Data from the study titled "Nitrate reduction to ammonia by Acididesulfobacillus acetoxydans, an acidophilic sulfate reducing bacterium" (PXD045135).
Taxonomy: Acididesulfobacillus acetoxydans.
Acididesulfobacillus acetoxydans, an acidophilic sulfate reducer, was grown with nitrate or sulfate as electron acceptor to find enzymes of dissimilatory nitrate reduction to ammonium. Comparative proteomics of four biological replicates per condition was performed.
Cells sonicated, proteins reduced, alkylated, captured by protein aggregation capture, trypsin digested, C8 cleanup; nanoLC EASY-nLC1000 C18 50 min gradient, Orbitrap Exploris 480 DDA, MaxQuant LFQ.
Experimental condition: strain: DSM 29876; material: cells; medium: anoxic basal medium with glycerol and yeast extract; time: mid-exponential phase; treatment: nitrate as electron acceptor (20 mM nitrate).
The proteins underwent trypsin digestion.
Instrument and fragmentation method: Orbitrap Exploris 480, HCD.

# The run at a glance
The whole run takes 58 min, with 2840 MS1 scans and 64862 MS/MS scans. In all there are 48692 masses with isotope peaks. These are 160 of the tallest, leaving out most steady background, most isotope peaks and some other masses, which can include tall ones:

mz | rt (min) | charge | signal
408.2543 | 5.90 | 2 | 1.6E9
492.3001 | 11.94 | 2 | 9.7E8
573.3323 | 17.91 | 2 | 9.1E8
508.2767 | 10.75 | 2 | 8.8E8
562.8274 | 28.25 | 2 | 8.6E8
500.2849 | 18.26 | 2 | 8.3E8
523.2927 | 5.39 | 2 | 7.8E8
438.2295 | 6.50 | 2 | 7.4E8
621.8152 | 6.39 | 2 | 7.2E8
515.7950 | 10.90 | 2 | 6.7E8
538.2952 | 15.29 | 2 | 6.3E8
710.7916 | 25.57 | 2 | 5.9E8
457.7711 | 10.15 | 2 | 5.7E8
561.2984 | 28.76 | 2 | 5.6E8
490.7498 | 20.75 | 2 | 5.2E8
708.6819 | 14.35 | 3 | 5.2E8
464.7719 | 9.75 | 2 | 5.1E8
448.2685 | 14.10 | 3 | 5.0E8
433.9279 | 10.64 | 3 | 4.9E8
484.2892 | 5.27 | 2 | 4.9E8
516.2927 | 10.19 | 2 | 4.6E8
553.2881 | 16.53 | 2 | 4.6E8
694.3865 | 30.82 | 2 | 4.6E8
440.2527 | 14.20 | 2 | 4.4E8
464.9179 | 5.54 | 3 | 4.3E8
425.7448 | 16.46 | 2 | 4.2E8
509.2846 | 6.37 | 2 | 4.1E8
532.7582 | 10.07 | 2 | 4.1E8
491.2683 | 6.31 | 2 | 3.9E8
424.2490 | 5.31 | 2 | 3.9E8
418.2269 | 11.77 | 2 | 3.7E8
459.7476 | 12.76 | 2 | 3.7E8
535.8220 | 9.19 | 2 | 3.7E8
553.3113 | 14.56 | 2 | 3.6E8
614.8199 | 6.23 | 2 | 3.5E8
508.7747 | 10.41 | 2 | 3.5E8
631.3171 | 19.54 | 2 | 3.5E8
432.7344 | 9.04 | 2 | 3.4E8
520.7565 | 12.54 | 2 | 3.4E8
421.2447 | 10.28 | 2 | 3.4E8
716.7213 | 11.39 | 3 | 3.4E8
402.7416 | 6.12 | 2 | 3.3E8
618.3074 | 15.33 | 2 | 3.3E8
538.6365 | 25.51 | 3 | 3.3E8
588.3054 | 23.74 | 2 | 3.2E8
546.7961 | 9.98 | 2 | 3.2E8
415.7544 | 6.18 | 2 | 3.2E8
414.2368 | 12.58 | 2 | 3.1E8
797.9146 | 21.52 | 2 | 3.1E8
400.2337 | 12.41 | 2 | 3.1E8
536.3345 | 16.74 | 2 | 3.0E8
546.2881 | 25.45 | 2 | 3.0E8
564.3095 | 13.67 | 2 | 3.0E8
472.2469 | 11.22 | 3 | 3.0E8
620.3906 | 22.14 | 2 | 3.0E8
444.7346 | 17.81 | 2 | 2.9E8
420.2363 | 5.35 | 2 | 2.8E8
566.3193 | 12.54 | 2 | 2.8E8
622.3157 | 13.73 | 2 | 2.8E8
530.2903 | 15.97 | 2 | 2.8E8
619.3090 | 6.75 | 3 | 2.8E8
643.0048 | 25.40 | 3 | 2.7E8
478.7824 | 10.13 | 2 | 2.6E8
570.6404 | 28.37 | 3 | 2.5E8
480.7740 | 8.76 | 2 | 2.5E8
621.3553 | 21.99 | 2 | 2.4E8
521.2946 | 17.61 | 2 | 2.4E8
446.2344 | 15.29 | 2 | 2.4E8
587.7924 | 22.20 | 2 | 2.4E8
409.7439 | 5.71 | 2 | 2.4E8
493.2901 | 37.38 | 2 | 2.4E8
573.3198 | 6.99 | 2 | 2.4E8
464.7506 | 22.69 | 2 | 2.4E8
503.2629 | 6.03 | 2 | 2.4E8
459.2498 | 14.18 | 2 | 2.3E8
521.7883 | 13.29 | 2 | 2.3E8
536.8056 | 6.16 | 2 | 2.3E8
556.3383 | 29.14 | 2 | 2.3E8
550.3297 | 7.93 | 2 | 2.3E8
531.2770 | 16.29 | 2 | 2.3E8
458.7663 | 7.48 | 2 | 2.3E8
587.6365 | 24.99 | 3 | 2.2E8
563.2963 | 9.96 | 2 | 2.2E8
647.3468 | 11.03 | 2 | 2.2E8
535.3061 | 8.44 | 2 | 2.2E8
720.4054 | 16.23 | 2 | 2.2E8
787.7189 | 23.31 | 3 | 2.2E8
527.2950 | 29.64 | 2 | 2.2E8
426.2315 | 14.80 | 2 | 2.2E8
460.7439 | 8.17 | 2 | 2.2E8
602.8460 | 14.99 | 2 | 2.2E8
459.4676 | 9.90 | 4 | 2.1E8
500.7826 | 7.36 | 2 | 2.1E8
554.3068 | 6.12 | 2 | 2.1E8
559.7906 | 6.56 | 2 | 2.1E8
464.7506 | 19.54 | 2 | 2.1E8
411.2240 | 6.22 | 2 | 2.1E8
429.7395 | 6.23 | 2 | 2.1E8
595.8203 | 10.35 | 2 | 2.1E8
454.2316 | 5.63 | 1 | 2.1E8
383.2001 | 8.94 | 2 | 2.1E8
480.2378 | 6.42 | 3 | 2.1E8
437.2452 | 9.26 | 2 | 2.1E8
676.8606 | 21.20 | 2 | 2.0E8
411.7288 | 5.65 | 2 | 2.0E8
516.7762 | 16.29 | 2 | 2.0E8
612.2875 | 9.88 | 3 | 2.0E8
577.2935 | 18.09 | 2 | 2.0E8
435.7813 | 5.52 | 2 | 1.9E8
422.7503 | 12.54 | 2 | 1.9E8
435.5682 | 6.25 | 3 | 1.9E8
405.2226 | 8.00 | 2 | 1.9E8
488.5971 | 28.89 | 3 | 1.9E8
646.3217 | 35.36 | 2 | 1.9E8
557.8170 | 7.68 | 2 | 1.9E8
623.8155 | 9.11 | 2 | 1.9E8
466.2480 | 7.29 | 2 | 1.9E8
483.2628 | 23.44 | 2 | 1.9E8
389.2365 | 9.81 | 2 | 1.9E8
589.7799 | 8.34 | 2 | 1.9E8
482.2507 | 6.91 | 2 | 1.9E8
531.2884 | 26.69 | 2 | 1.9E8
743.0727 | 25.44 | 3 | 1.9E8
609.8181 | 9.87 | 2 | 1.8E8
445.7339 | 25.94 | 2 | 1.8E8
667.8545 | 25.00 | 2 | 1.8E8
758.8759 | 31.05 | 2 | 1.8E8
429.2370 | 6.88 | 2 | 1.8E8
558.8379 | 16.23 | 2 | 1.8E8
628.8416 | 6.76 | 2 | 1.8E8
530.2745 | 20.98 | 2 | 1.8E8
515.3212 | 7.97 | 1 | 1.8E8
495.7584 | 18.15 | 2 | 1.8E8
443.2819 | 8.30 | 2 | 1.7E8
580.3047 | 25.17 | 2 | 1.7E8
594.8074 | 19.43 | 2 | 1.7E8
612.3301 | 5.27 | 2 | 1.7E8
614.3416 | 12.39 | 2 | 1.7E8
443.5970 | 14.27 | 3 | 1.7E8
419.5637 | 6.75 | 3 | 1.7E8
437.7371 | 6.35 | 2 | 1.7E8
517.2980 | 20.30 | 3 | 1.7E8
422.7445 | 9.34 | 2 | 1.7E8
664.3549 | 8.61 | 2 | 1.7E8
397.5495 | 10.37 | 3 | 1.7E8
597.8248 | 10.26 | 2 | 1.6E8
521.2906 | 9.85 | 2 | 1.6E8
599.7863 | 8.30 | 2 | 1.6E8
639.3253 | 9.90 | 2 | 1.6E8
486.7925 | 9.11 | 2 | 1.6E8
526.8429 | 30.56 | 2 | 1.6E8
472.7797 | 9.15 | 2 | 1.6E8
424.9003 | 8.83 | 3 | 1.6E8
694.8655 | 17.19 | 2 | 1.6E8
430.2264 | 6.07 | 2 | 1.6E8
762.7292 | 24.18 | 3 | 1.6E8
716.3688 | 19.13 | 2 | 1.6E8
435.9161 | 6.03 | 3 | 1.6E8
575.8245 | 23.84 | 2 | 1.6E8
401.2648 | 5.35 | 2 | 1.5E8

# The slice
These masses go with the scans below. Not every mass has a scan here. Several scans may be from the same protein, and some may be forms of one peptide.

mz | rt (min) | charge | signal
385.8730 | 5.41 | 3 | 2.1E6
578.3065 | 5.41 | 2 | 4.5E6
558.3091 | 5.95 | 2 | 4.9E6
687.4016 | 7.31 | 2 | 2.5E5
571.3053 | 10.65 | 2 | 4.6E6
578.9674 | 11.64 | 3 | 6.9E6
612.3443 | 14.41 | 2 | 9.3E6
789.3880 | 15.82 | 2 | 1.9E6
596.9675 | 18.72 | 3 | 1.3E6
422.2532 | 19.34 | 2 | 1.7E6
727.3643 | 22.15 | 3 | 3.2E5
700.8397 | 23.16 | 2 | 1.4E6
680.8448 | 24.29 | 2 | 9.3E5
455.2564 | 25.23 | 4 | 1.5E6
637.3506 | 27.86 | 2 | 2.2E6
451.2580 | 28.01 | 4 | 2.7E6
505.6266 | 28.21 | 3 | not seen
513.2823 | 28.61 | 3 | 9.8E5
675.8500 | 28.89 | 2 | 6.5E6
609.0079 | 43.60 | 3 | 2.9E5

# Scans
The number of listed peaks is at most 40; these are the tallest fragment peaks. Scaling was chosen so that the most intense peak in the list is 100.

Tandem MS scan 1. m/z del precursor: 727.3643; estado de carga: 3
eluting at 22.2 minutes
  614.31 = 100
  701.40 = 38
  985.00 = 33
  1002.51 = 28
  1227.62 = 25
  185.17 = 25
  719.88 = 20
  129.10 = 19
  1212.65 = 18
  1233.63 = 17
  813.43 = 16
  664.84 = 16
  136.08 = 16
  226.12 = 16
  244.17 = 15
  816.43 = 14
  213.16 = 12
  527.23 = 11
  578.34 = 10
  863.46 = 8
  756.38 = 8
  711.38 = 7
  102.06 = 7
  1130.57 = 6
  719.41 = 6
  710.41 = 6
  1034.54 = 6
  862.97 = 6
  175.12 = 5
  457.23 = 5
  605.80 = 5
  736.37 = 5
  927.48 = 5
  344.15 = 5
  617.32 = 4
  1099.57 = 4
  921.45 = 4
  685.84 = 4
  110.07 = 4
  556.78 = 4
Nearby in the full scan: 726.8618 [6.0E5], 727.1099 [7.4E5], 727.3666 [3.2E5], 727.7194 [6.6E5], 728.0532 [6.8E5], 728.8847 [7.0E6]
Interpreted peaks: none
Assignment: no confident match

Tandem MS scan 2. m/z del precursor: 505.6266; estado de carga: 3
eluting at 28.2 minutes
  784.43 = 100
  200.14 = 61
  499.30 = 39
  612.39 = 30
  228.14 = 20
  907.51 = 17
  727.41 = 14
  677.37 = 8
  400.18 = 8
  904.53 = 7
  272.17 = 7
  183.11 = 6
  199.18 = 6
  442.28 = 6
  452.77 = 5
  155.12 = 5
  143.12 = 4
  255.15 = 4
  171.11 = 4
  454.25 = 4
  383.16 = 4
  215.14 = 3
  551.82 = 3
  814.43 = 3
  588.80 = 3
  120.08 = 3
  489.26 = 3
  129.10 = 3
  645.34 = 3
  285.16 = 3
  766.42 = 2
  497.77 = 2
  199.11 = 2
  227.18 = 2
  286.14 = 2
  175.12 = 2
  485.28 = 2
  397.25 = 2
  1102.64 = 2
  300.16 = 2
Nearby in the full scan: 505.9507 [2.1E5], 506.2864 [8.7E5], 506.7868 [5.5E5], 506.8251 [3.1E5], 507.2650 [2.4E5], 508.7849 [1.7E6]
Interpreted peaks: y1-H2O 129.10; y3-NH3 2+ 200.14; a2 215.14; b3 300.16; y7 2+ 452.77; y9 2+ 551.82; internal PYLDR 645.34; y7 904.53; y9 1102.64
Assignment: IEGIPTPYLDRLK
Match confidence: strong

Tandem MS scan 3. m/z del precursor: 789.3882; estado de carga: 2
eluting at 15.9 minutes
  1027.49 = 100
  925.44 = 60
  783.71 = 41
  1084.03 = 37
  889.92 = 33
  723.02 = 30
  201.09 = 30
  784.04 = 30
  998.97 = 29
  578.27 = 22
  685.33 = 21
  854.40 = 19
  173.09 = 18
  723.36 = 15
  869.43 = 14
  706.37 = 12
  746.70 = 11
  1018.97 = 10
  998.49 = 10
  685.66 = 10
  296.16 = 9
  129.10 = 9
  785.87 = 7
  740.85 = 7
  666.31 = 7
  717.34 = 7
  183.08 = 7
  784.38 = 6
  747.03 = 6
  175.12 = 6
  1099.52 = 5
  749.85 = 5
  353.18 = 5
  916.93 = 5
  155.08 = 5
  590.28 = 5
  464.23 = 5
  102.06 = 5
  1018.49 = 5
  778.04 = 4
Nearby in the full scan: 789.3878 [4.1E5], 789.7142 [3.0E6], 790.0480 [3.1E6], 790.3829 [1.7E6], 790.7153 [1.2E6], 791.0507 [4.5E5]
Interpreted peaks: Imm-E 102.06; y1-H2O 129.10
Assignment: YTAGEFVGHPDAVSK
Match confidence: weak
Likely co-fragmented peptide: EALGFAAHRDEATEYKNMSAR [z=3] - y1 175.12; b2 201.09; y4 464.23; y5 578.27; y6 706.37; y7 869.43; y9 1099.52

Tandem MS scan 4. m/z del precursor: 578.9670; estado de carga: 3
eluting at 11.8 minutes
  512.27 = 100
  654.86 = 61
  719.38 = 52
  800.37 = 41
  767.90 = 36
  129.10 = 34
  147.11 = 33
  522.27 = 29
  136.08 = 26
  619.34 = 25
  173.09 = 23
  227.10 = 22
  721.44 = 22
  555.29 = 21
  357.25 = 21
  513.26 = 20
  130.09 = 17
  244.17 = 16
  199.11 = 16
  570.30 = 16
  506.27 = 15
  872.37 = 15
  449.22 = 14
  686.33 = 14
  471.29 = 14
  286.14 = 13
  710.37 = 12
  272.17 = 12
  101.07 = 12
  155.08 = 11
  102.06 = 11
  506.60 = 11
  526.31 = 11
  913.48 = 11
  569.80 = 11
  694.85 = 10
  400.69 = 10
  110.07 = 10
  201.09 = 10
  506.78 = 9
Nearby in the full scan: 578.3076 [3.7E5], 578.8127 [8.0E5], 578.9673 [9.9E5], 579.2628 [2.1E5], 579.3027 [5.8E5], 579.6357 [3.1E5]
Interpreted peaks: Imm-Q 101.07; a1 102.06; Imm-H 110.07; y1-H2O 129.10; y1-NH3 130.09; y1 147.11; a2 173.09; b2 201.09; y14 3+ 512.27; y9 2+ 526.31; y11 2+ 619.34; y12 2+ 654.86; y13-H2O 2+ 710.37; y13 2+ 719.38; y14 2+ 767.90
Assignment: EAPEAADQEHLRGLAK
Match confidence: strong

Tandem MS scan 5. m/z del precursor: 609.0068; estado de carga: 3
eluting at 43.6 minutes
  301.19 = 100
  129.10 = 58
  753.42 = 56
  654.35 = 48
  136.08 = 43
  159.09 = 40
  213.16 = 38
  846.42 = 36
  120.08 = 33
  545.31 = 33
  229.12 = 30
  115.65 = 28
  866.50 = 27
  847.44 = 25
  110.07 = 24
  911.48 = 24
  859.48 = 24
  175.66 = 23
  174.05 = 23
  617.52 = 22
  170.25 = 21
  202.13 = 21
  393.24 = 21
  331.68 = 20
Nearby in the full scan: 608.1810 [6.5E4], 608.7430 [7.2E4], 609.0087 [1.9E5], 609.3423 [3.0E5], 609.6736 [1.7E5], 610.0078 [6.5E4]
Interpreted peaks: y1-H2O 129.10; Imm-W 159.09; internal LV 213.16; internal DL 229.12; y3 301.19; y5 545.31; b6 654.35; b7 753.42; y7 846.42; b8 866.50
Assignment: AEKPDLVLLDWMLPGK
Match confidence: strong

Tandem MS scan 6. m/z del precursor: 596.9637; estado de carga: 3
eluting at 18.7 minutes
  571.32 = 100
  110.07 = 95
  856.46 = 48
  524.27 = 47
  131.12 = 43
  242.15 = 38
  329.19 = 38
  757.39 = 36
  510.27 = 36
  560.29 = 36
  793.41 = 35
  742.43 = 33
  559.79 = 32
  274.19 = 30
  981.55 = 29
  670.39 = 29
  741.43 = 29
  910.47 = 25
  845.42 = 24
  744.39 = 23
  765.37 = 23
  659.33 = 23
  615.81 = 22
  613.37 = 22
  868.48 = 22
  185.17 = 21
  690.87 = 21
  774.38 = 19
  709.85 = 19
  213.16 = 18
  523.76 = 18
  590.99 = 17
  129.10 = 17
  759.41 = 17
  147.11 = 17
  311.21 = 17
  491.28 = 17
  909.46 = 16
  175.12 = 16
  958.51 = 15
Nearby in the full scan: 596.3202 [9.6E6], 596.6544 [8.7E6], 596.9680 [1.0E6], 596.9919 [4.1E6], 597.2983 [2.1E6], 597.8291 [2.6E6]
Interpreted peaks: Imm-H 110.07; y1-H2O 129.10; y1 147.11; b2 242.15; y12 2+ 615.81; y13 2+ 659.33; y14 2+ 709.85; y15-H2O 2+ 765.37; y15 2+ 774.38; y7 845.42; y8 958.51
Assignment: LQETSGGSALTHSLMEK
Match confidence: strong
Likely co-fragmented peptide: GTLHWVSAGHAVPAEVR [z=3] - y1 175.12; y2 274.19; y5 571.32; y6 670.39; y7 741.43; b9 909.46

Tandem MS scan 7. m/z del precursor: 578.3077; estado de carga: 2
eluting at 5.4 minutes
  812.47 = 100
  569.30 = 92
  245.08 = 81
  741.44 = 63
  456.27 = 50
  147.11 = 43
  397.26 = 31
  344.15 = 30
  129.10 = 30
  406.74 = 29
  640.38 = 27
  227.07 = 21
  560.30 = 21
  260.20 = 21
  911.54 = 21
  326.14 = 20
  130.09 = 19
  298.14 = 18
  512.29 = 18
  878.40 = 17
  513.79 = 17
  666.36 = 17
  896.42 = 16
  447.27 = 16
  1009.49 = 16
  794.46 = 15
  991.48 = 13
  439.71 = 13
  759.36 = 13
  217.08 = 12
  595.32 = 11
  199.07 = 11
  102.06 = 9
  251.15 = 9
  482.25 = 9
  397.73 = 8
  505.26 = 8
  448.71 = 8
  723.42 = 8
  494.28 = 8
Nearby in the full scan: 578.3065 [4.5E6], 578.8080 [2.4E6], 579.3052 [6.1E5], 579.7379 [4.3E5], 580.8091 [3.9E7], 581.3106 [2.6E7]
Interpreted peaks: a1 102.06; y1-H2O 129.10; y1-NH3 130.09; y1 147.11; a2 217.08; b2-H2O 227.07; b2 245.08; internal HL 251.15; y2 260.20; b3-H2O 326.14; b3 344.15; y3 397.26; y7-H2O 2+ 397.73; y7 2+ 406.74; b8-H2O 2+ 439.71; y8-H2O 2+ 447.27; b8 2+ 448.71; y8 2+ 456.27; y4-H2O 494.28; b9 2+ 505.26; y4 512.29; y9 2+ 513.79; parent-H2O 2+ 569.30; y5 640.38; y6-H2O 723.42; b7 759.36; y7-H2O 794.46; y7 812.47; b8-H2O 878.40; b8 896.42; y8 911.54; b9-H2O 991.48; b9 1009.49
Assignment: EDVATKDHLK
Match confidence: very strong

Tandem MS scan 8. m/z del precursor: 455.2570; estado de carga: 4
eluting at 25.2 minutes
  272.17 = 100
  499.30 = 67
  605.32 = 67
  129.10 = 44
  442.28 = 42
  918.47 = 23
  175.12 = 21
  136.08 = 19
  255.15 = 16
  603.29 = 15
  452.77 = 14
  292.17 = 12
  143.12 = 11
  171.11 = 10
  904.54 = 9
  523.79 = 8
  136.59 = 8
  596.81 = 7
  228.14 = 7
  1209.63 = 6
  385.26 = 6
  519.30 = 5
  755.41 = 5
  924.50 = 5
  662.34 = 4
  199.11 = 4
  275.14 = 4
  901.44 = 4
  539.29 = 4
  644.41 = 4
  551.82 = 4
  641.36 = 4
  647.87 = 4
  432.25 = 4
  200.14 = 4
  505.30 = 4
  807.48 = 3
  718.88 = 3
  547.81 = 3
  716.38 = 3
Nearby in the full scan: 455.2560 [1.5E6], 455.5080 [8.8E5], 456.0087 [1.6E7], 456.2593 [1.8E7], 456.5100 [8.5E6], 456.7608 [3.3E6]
Relative to scan 2, the neutral mass is about 303.14 Da heavier. Recurring here: scan 2's y7, y7 2+ and y9 2+. Shifted by that mass: scan 2's b3 to 603.29 (b5 here).
Interpreted peaks: y1-H2O 129.10; Imm-Y 136.08; y3-NH3 2+ 200.14; y7 2+ 452.77; b5-CH4SO 539.29; y9 2+ 551.82; b5 603.29; y5 644.41; b6 716.38; y6 807.48; y7 904.54
Assignment: M(+15.99)RIEGIPTPYLDRLK
Match confidence: strong
Likely co-fragmented peptide: YKYNKLNLGDIGGIPR [z=4] - y1 175.12; y2 272.17; b2 292.17; y3 385.26; y4 442.28; y5 499.30; b7 924.50; b10 1209.63

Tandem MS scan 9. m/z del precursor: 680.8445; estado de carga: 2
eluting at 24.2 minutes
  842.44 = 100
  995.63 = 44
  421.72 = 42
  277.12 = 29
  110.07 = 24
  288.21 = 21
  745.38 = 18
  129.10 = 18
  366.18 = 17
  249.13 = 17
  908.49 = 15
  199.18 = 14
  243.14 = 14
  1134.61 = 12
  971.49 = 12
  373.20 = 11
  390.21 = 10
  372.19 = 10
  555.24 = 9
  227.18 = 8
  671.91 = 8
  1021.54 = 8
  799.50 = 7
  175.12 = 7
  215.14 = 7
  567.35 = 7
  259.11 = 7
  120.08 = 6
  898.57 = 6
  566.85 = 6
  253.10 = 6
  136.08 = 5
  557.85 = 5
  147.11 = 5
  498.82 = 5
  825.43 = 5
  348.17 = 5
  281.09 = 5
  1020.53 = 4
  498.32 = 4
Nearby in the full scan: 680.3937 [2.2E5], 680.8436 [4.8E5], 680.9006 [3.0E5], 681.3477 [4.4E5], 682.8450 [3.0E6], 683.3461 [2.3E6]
Interpreted peaks: Imm-F 120.08; y1 175.12; internal LE-CO 215.14; internal LE 243.14; a2 249.13; b2-H2O 259.11; b2 277.12; y2 288.21; b3-H2O 372.19; y7 2+ 373.20; b3 390.21; y8 2+ 421.72; internal PPASSD 555.24; y7 745.38; y8 842.44; y9 971.49
Assignment: EFLEPPASSDLR
Match confidence: very strong

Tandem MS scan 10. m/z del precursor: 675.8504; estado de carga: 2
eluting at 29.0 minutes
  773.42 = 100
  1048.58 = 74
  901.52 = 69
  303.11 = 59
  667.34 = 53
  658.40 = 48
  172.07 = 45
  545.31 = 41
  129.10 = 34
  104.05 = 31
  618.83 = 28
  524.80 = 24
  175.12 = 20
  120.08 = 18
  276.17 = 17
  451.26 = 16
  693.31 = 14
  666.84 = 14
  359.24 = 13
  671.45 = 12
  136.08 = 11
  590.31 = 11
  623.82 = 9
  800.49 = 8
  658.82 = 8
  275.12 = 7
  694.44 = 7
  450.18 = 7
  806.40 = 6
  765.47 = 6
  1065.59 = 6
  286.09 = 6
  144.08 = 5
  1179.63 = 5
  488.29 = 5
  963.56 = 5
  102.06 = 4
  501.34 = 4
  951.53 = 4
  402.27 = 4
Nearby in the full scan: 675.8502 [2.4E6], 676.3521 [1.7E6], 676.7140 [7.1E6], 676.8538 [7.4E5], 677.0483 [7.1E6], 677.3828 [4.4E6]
Interpreted peaks: Imm-E 102.06; y1 175.12; y3 359.24; y4 488.29; parent-NH3 2+ 667.34; y6 800.49
Assignment: NSHPDRREIAR
Match confidence: moderate
Likely co-fragmented peptide: KPLLGNAAEGNYEAVVALAK [z=3] - y4 402.27; y5 501.34; y7 671.45; b8 765.47; b10 951.53; y9 963.56

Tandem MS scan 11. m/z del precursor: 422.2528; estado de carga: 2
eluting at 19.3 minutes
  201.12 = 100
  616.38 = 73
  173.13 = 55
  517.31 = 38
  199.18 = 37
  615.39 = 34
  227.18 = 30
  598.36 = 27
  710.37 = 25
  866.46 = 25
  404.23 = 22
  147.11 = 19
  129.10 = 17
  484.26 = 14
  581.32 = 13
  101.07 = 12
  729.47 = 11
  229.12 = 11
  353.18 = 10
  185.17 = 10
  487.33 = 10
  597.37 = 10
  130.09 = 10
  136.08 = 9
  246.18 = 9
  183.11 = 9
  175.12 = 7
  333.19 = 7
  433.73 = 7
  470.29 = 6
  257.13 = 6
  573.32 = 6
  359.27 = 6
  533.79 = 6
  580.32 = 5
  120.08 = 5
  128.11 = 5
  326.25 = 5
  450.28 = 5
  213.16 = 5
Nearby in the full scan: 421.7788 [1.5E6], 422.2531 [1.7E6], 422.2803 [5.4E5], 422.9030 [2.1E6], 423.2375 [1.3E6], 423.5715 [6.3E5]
Interpreted peaks: Imm-Q 101.07; y1-H2O 129.10; y1-NH3 130.09; y1 147.11; a2 201.12; b2 229.12; y2 246.18; y3 359.27; y4-NH3 470.29; y4 487.33; y5-NH3 598.36; y5 615.39
Assignment: DLQQLVK
Match confidence: very strong
Likely co-fragmented peptide: TVVTGVEMFRK [z=3] - y3 450.28; y4 581.32; y5 710.37; y7 866.46

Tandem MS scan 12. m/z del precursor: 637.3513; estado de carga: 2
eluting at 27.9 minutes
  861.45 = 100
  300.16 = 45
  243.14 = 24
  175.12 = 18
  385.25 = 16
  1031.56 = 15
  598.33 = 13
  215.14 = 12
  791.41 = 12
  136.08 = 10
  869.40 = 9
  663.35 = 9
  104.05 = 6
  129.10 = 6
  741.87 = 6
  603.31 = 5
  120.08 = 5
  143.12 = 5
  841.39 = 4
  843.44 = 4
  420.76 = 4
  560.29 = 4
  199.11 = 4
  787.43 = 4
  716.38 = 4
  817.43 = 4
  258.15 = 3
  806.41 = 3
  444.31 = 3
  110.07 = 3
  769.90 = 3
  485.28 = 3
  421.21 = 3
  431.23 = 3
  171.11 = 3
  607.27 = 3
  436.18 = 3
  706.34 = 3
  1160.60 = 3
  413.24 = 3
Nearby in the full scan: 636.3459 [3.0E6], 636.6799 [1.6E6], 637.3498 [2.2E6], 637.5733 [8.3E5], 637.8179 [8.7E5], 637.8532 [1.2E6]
Against scan 2, this peptide measures about 241.17 Da lighter. Shared peaks include that scan's b3. Shifted by that mass, divided by the ion's charge: scan 2's y7 to 663.35 (y5 here), y9 to 861.45 (y7 here), y9 2+ to 431.23 (y7 2+ here).
Interpreted peaks: Imm-Y 136.08; internal GI-CO 143.12; internal GI 171.11; y1 175.12; internal PT 199.11; a2 215.14; b2 243.14; b3 300.16; a4 385.25; b4 413.24; y7 2+ 431.23; y5 663.35; y7-H2O 843.44; y7 861.45; y9 1031.56; y10 1160.60
Assignment: IEGIPTPYLDR
Match confidence: strong
Likely co-fragmented peptide: MGFDRVYPPGTMPEEPIADLRR [z=4] - y3 444.31; b5 607.27; b6 706.34; b7 869.40

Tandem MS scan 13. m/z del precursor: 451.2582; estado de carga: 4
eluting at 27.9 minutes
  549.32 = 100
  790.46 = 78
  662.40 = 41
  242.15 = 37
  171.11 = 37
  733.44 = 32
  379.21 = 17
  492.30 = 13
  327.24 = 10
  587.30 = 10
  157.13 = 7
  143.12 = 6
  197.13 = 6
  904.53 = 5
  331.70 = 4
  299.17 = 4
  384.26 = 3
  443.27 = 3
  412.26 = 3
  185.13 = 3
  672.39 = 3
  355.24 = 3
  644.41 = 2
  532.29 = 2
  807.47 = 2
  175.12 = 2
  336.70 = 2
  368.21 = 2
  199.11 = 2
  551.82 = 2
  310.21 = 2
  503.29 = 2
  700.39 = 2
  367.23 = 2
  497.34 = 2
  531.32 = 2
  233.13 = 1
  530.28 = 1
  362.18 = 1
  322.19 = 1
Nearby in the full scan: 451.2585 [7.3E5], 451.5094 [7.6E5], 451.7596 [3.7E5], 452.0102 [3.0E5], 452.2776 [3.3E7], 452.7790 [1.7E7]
Compared with scan 8, this peptide measures about 16.00 Da lighter. Shared peaks include scan 8's y5, y6, y7 and y9 2+. Moved by the same mass: scan 8's b5 to 587.30, b6 to 700.39.
Interpreted peaks: y9 3+ 368.21; y8 2+ 503.29; b4 530.28; y4 531.32; y9 2+ 551.82; b5 587.30; y5 644.41; a6 672.39; b6 700.39; y6-NH3 790.46; y6 807.47; y7 904.53
Assignment: MRIEGIPTPYLDRLK
Match confidence: very strong

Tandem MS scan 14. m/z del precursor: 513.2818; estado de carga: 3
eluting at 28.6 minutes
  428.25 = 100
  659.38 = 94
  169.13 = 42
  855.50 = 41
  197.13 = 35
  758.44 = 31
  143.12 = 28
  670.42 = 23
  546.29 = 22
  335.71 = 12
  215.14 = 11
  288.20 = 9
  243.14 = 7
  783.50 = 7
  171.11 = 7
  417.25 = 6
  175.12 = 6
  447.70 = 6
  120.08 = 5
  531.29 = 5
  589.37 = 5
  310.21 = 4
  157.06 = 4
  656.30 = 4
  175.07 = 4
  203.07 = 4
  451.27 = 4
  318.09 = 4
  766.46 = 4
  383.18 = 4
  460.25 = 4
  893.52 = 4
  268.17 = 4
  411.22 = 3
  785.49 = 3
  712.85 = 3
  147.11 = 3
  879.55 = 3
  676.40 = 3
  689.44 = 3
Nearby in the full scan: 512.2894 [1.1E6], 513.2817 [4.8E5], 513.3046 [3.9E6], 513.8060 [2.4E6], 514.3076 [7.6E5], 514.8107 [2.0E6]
Interpreted peaks: y1 147.11; a2 175.07; b2 203.07; b3 318.09; y7 766.46; y8 879.55
Assignment: SDDVELLANHLIAK
Match confidence: strong
Likely co-fragmented peptide: GLPVIEELR [z=2] - b2 171.11; y1 175.12; b3 268.17; y2 288.20; y3 417.25; y4 546.29; y5 659.38; y6 758.44; y7 855.50

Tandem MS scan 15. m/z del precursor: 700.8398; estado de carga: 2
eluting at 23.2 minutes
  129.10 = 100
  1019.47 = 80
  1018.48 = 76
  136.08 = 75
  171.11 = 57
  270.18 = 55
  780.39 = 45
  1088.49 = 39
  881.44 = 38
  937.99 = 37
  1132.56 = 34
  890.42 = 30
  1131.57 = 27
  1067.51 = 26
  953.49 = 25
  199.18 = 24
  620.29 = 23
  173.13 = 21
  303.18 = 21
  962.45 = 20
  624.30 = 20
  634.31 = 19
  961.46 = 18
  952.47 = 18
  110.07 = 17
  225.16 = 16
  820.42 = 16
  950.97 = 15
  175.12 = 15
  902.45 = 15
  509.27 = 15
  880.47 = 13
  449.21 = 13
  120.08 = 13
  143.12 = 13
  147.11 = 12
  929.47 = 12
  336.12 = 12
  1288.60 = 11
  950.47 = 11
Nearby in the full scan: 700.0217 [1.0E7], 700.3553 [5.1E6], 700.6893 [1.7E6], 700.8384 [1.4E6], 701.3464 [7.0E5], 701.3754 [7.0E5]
Interpreted peaks: Imm-F 120.08; y1-H2O 129.10; Imm-Y 136.08; a2 143.12; y1 147.11; b2 171.11; internal GYD 336.12; b4 449.21; y4 509.27; y5 624.30; y7 780.39; y8 881.44; y9 952.47; y10 1067.51
Assignment: LGYDATGVDFSQK
Match confidence: very strong
Likely co-fragmented peptide: VAVLGAGNVAMDGAR [z=2] - y1 175.12; b3 270.18; y3 303.18; y6 620.29; y9 890.42; y10 961.46; y11 1018.48; y12 1131.57

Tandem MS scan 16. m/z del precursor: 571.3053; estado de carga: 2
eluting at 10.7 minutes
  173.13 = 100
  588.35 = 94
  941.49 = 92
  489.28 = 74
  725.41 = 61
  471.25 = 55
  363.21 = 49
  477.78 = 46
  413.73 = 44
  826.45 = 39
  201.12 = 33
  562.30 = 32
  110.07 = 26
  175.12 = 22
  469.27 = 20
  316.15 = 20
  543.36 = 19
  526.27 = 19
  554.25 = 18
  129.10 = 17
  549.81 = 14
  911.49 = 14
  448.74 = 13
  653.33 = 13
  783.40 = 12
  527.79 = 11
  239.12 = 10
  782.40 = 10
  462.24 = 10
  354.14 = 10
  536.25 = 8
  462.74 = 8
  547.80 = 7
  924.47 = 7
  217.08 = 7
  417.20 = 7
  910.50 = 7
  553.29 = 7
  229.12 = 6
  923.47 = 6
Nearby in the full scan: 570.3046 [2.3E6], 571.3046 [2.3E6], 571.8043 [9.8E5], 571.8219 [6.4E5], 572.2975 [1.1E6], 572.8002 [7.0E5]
Interpreted peaks: Imm-H 110.07; a2 173.13; y1 175.12; b2 201.12; internal DT 217.08; internal ID 229.12; internal TH 239.12; b3 316.15; internal DTH 354.14; y6 2+ 363.21; y7 2+ 413.73; b4 417.20; y8-H2O 2+ 462.24; y8-NH3 2+ 462.74; y8 2+ 471.25; y4 489.28; a5 526.27; y9 2+ 527.79; b5-H2O 536.25; b5 554.25; parent-H2O 2+ 562.30; y5 588.35; b6 653.33; y6 725.41; y7 826.45; y8-H2O 923.47; y8-NH3 924.47; y8 941.49
Assignment: SIDTHVSNLR
Match confidence: very strong

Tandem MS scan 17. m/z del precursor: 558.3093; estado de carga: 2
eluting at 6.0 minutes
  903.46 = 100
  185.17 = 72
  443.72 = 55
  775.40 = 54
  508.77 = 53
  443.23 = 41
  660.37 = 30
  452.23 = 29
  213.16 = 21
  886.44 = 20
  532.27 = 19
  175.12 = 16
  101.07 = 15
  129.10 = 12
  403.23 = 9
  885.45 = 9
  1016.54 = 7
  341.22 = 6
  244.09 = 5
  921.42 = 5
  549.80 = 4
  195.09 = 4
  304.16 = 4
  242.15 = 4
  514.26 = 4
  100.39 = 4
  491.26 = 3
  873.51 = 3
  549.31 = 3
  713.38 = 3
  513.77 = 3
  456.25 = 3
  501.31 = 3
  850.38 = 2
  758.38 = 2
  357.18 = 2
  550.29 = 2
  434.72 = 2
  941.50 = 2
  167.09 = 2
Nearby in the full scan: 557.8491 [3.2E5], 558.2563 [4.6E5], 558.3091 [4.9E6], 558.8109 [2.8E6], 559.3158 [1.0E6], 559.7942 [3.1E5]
Interpreted peaks: Imm-Q 101.07; y1 175.12; a2 185.17; b2 213.16; internal IQ 242.15; internal QD 244.09; y2 304.16; b3 341.22; internal IQD 357.18; y3 403.23; y7-H2O 2+ 443.23; y7-NH3 2+ 443.72; y7 2+ 452.23; b4 456.25; y8 2+ 508.77; y4-H2O 514.26; y4 532.27; parent-H2O 2+ 549.31; y5 660.37; b6 713.38; y6-NH3 758.38; y6 775.40; y7-H2O 885.45; y7-NH3 886.44; y7 903.46; b8 941.50; y8 1016.54
Assignment: VIQDKEVER
Match confidence: very strong

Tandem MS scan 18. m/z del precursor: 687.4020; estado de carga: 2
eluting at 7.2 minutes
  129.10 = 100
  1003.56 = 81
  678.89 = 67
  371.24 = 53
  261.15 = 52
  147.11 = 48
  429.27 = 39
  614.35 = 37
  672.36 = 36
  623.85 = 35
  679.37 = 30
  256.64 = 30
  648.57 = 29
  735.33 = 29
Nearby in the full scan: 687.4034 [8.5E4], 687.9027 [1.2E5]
Interpreted peaks: y1-H2O 129.10; y1 147.11; y2 261.15; b4 371.24; b12 2+ 614.35; parent-NH3 2+ 678.89; y9 1003.56
Assignment: KGGKPGKFELANK
Match confidence: strong

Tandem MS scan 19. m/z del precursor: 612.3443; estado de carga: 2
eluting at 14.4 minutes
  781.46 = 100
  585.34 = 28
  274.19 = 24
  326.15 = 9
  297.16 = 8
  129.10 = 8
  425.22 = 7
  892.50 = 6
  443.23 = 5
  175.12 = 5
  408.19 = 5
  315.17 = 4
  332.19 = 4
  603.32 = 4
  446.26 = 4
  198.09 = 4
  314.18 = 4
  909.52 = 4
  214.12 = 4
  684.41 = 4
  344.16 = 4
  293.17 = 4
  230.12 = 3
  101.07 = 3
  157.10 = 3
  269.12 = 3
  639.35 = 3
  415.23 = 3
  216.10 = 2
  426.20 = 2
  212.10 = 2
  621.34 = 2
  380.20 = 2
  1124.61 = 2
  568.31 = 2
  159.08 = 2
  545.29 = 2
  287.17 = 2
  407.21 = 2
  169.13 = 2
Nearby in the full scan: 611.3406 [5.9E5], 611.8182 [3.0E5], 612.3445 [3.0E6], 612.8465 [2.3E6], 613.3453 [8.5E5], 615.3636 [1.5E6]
Interpreted peaks: Imm-Q 101.07; a2 129.10; b2 157.10; internal GT 159.08; y1 175.12; internal GGT-H2O 198.09; internal TQ-H2O 212.10; b3 214.12; internal GGT 216.10; internal TQ 230.12; y2 274.19; a4 287.17; b4-H2O 297.16; b4 315.17; internal GGTQ 344.16; a5 415.23; b5-H2O 425.22; b5-NH3 426.20; b5 443.23; y8-H2O 2+ 446.26; y5-NH3 568.31; y5 585.34; b7-H2O 621.34; b7 639.35; y6 684.41; y7 781.46; y8-NH3 892.50; y8 909.52; y11 1124.61
Assignment: VGGTQPVPVDVR
Match confidence: very strong

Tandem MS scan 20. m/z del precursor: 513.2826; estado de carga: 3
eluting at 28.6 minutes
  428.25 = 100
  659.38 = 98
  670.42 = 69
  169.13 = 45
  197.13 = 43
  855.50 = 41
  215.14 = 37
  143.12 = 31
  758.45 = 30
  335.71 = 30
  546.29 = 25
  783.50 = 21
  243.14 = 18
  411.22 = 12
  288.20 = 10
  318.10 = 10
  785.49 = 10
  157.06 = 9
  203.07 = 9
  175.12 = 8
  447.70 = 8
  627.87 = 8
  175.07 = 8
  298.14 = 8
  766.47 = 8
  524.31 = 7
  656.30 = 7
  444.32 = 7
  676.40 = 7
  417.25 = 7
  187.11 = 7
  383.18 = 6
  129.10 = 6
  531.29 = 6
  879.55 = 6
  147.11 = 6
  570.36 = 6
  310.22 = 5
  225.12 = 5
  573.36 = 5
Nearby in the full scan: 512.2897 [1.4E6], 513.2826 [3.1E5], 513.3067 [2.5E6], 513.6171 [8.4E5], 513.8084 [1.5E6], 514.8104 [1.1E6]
Same precursor as scan 14 and at about the same time. The peaks in common include that scan's b2, b3, y1, y7 and y8.
Interpreted peaks: y1-H2O 129.10; y1 147.11; a2 175.07; b2 203.07; b3 318.10; y4 444.32; y7 766.47; y8 879.55
Assignment: SDDVELLANHLIAK
Match confidence: strong
Likely co-fragmented peptide: GLPVIEELR [z=2] - y1 175.12; y2 288.20; y3 417.25; y4 546.29; y5 659.38; y6 758.45; y7 855.50

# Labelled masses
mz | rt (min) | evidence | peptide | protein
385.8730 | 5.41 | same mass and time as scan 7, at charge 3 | EDVATKDHLK | Substrate binding domain of ABC-type glycine betaine transport system (A0A8S0X480)
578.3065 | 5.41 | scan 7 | EDVATKDHLK | Substrate binding domain of ABC-type glycine betaine transport system (A0A8S0X480)
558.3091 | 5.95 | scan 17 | VIQDKEVER | Acetoacetate metabolism regulatory protein AtoC (A0A8S0X017)
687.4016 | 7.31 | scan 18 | KGGKPGKFELANK | Acetoacetate metabolism regulatory protein AtoC (A0A8S0X017)
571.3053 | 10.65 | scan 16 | SIDTHVSNLR | Stage 0 sporulation protein A homolog (A0A8S0WDS8)
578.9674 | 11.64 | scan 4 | EAPEAADQEHLRGLAK | Anti-sigma-28 factor, FlgM (A0A8S0X1K0)
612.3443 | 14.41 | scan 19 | VGGTQPVPVDVR | Acetoacetate metabolism regulatory protein AtoC (A0A8S0X017)
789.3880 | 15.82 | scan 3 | YTAGEFVGHPDAVSK (uncertain) | Substrate binding domain of ABC-type glycine betaine transport system (A0A8S0X480), if the peptide is right
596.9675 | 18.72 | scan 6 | LQETSGGSALTHSLMEK | Substrate binding domain of ABC-type glycine betaine transport system (A0A8S0X480)
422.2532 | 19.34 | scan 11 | DLQQLVK | Acetoacetate metabolism regulatory protein AtoC (A0A8S0X017)
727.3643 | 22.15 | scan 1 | unlabelled | -
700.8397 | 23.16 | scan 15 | LGYDATGVDFSQK | Methylase involved in ubiquinone/menaquinone biosynthesis (A0A8S0WG03)
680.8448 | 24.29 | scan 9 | EFLEPPASSDLR | Methylase involved in ubiquinone/menaquinone biosynthesis (A0A8S0WG03)
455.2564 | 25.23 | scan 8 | M(+15.99)RIEGIPTPYLDRLK | Anti-sigma-28 factor, FlgM (A0A8S0X1K0)
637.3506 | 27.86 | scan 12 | IEGIPTPYLDR | Anti-sigma-28 factor, FlgM (A0A8S0X1K0)
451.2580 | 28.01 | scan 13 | MRIEGIPTPYLDRLK | Anti-sigma-28 factor, FlgM (A0A8S0X1K0)
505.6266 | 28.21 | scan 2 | IEGIPTPYLDRLK | Anti-sigma-28 factor, FlgM (A0A8S0X1K0)
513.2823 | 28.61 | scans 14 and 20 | SDDVELLANHLIAK | Acetoacetate metabolism regulatory protein AtoC (A0A8S0X017)
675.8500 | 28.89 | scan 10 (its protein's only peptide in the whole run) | NSHPDRREIAR (uncertain) | 2Fe-2S ferredoxin-type iron-sulfur binding domain protein (A0A8S0W7I9), if the peptide is right (rests on one peptide)
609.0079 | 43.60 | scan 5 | AEKPDLVLLDWMLPGK | Stage 0 sporulation protein A homolog (A0A8S0WDS8)

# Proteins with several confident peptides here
- Scans 2, 4, 8, 12 and 13: 4 peptides of Anti-sigma-28 factor, FlgM (DEACI_2047, A0A8S0X1K0). These scans cover residues 1-15 and 52-67 of its 88 residues.
- Scans 5 and 16: 2 peptides of Stage 0 sporulation protein A homolog (DEACI_0138, A0A8S0WDS8). These scans cover residues 44-59 and 193-202 of its 229 residues.
- Scans 6 and 7: 2 peptides of Substrate binding domain of ABC-type glycine betaine transport system (DEACI_1283, A0A8S0X480). These scans cover residues 78-94 and 160-169 of its 316 residues. Scan 3 may belong here too.
- Scans 9 and 15: 2 peptides of Methylase involved in ubiquinone/menaquinone biosynthesis (DEACI_0583, A0A8S0WG03). These scans cover residues 48-59 and 92-104 of its 225 residues.
- Scans 11, 14, 17, 18, 19 and 20: 5 peptides of Acetoacetate metabolism regulatory protein AtoC (DEACI_1947, A0A8S0X017). These scans cover residues 349-361, 383-403, 411-417 and 443-456 of its 579 residues.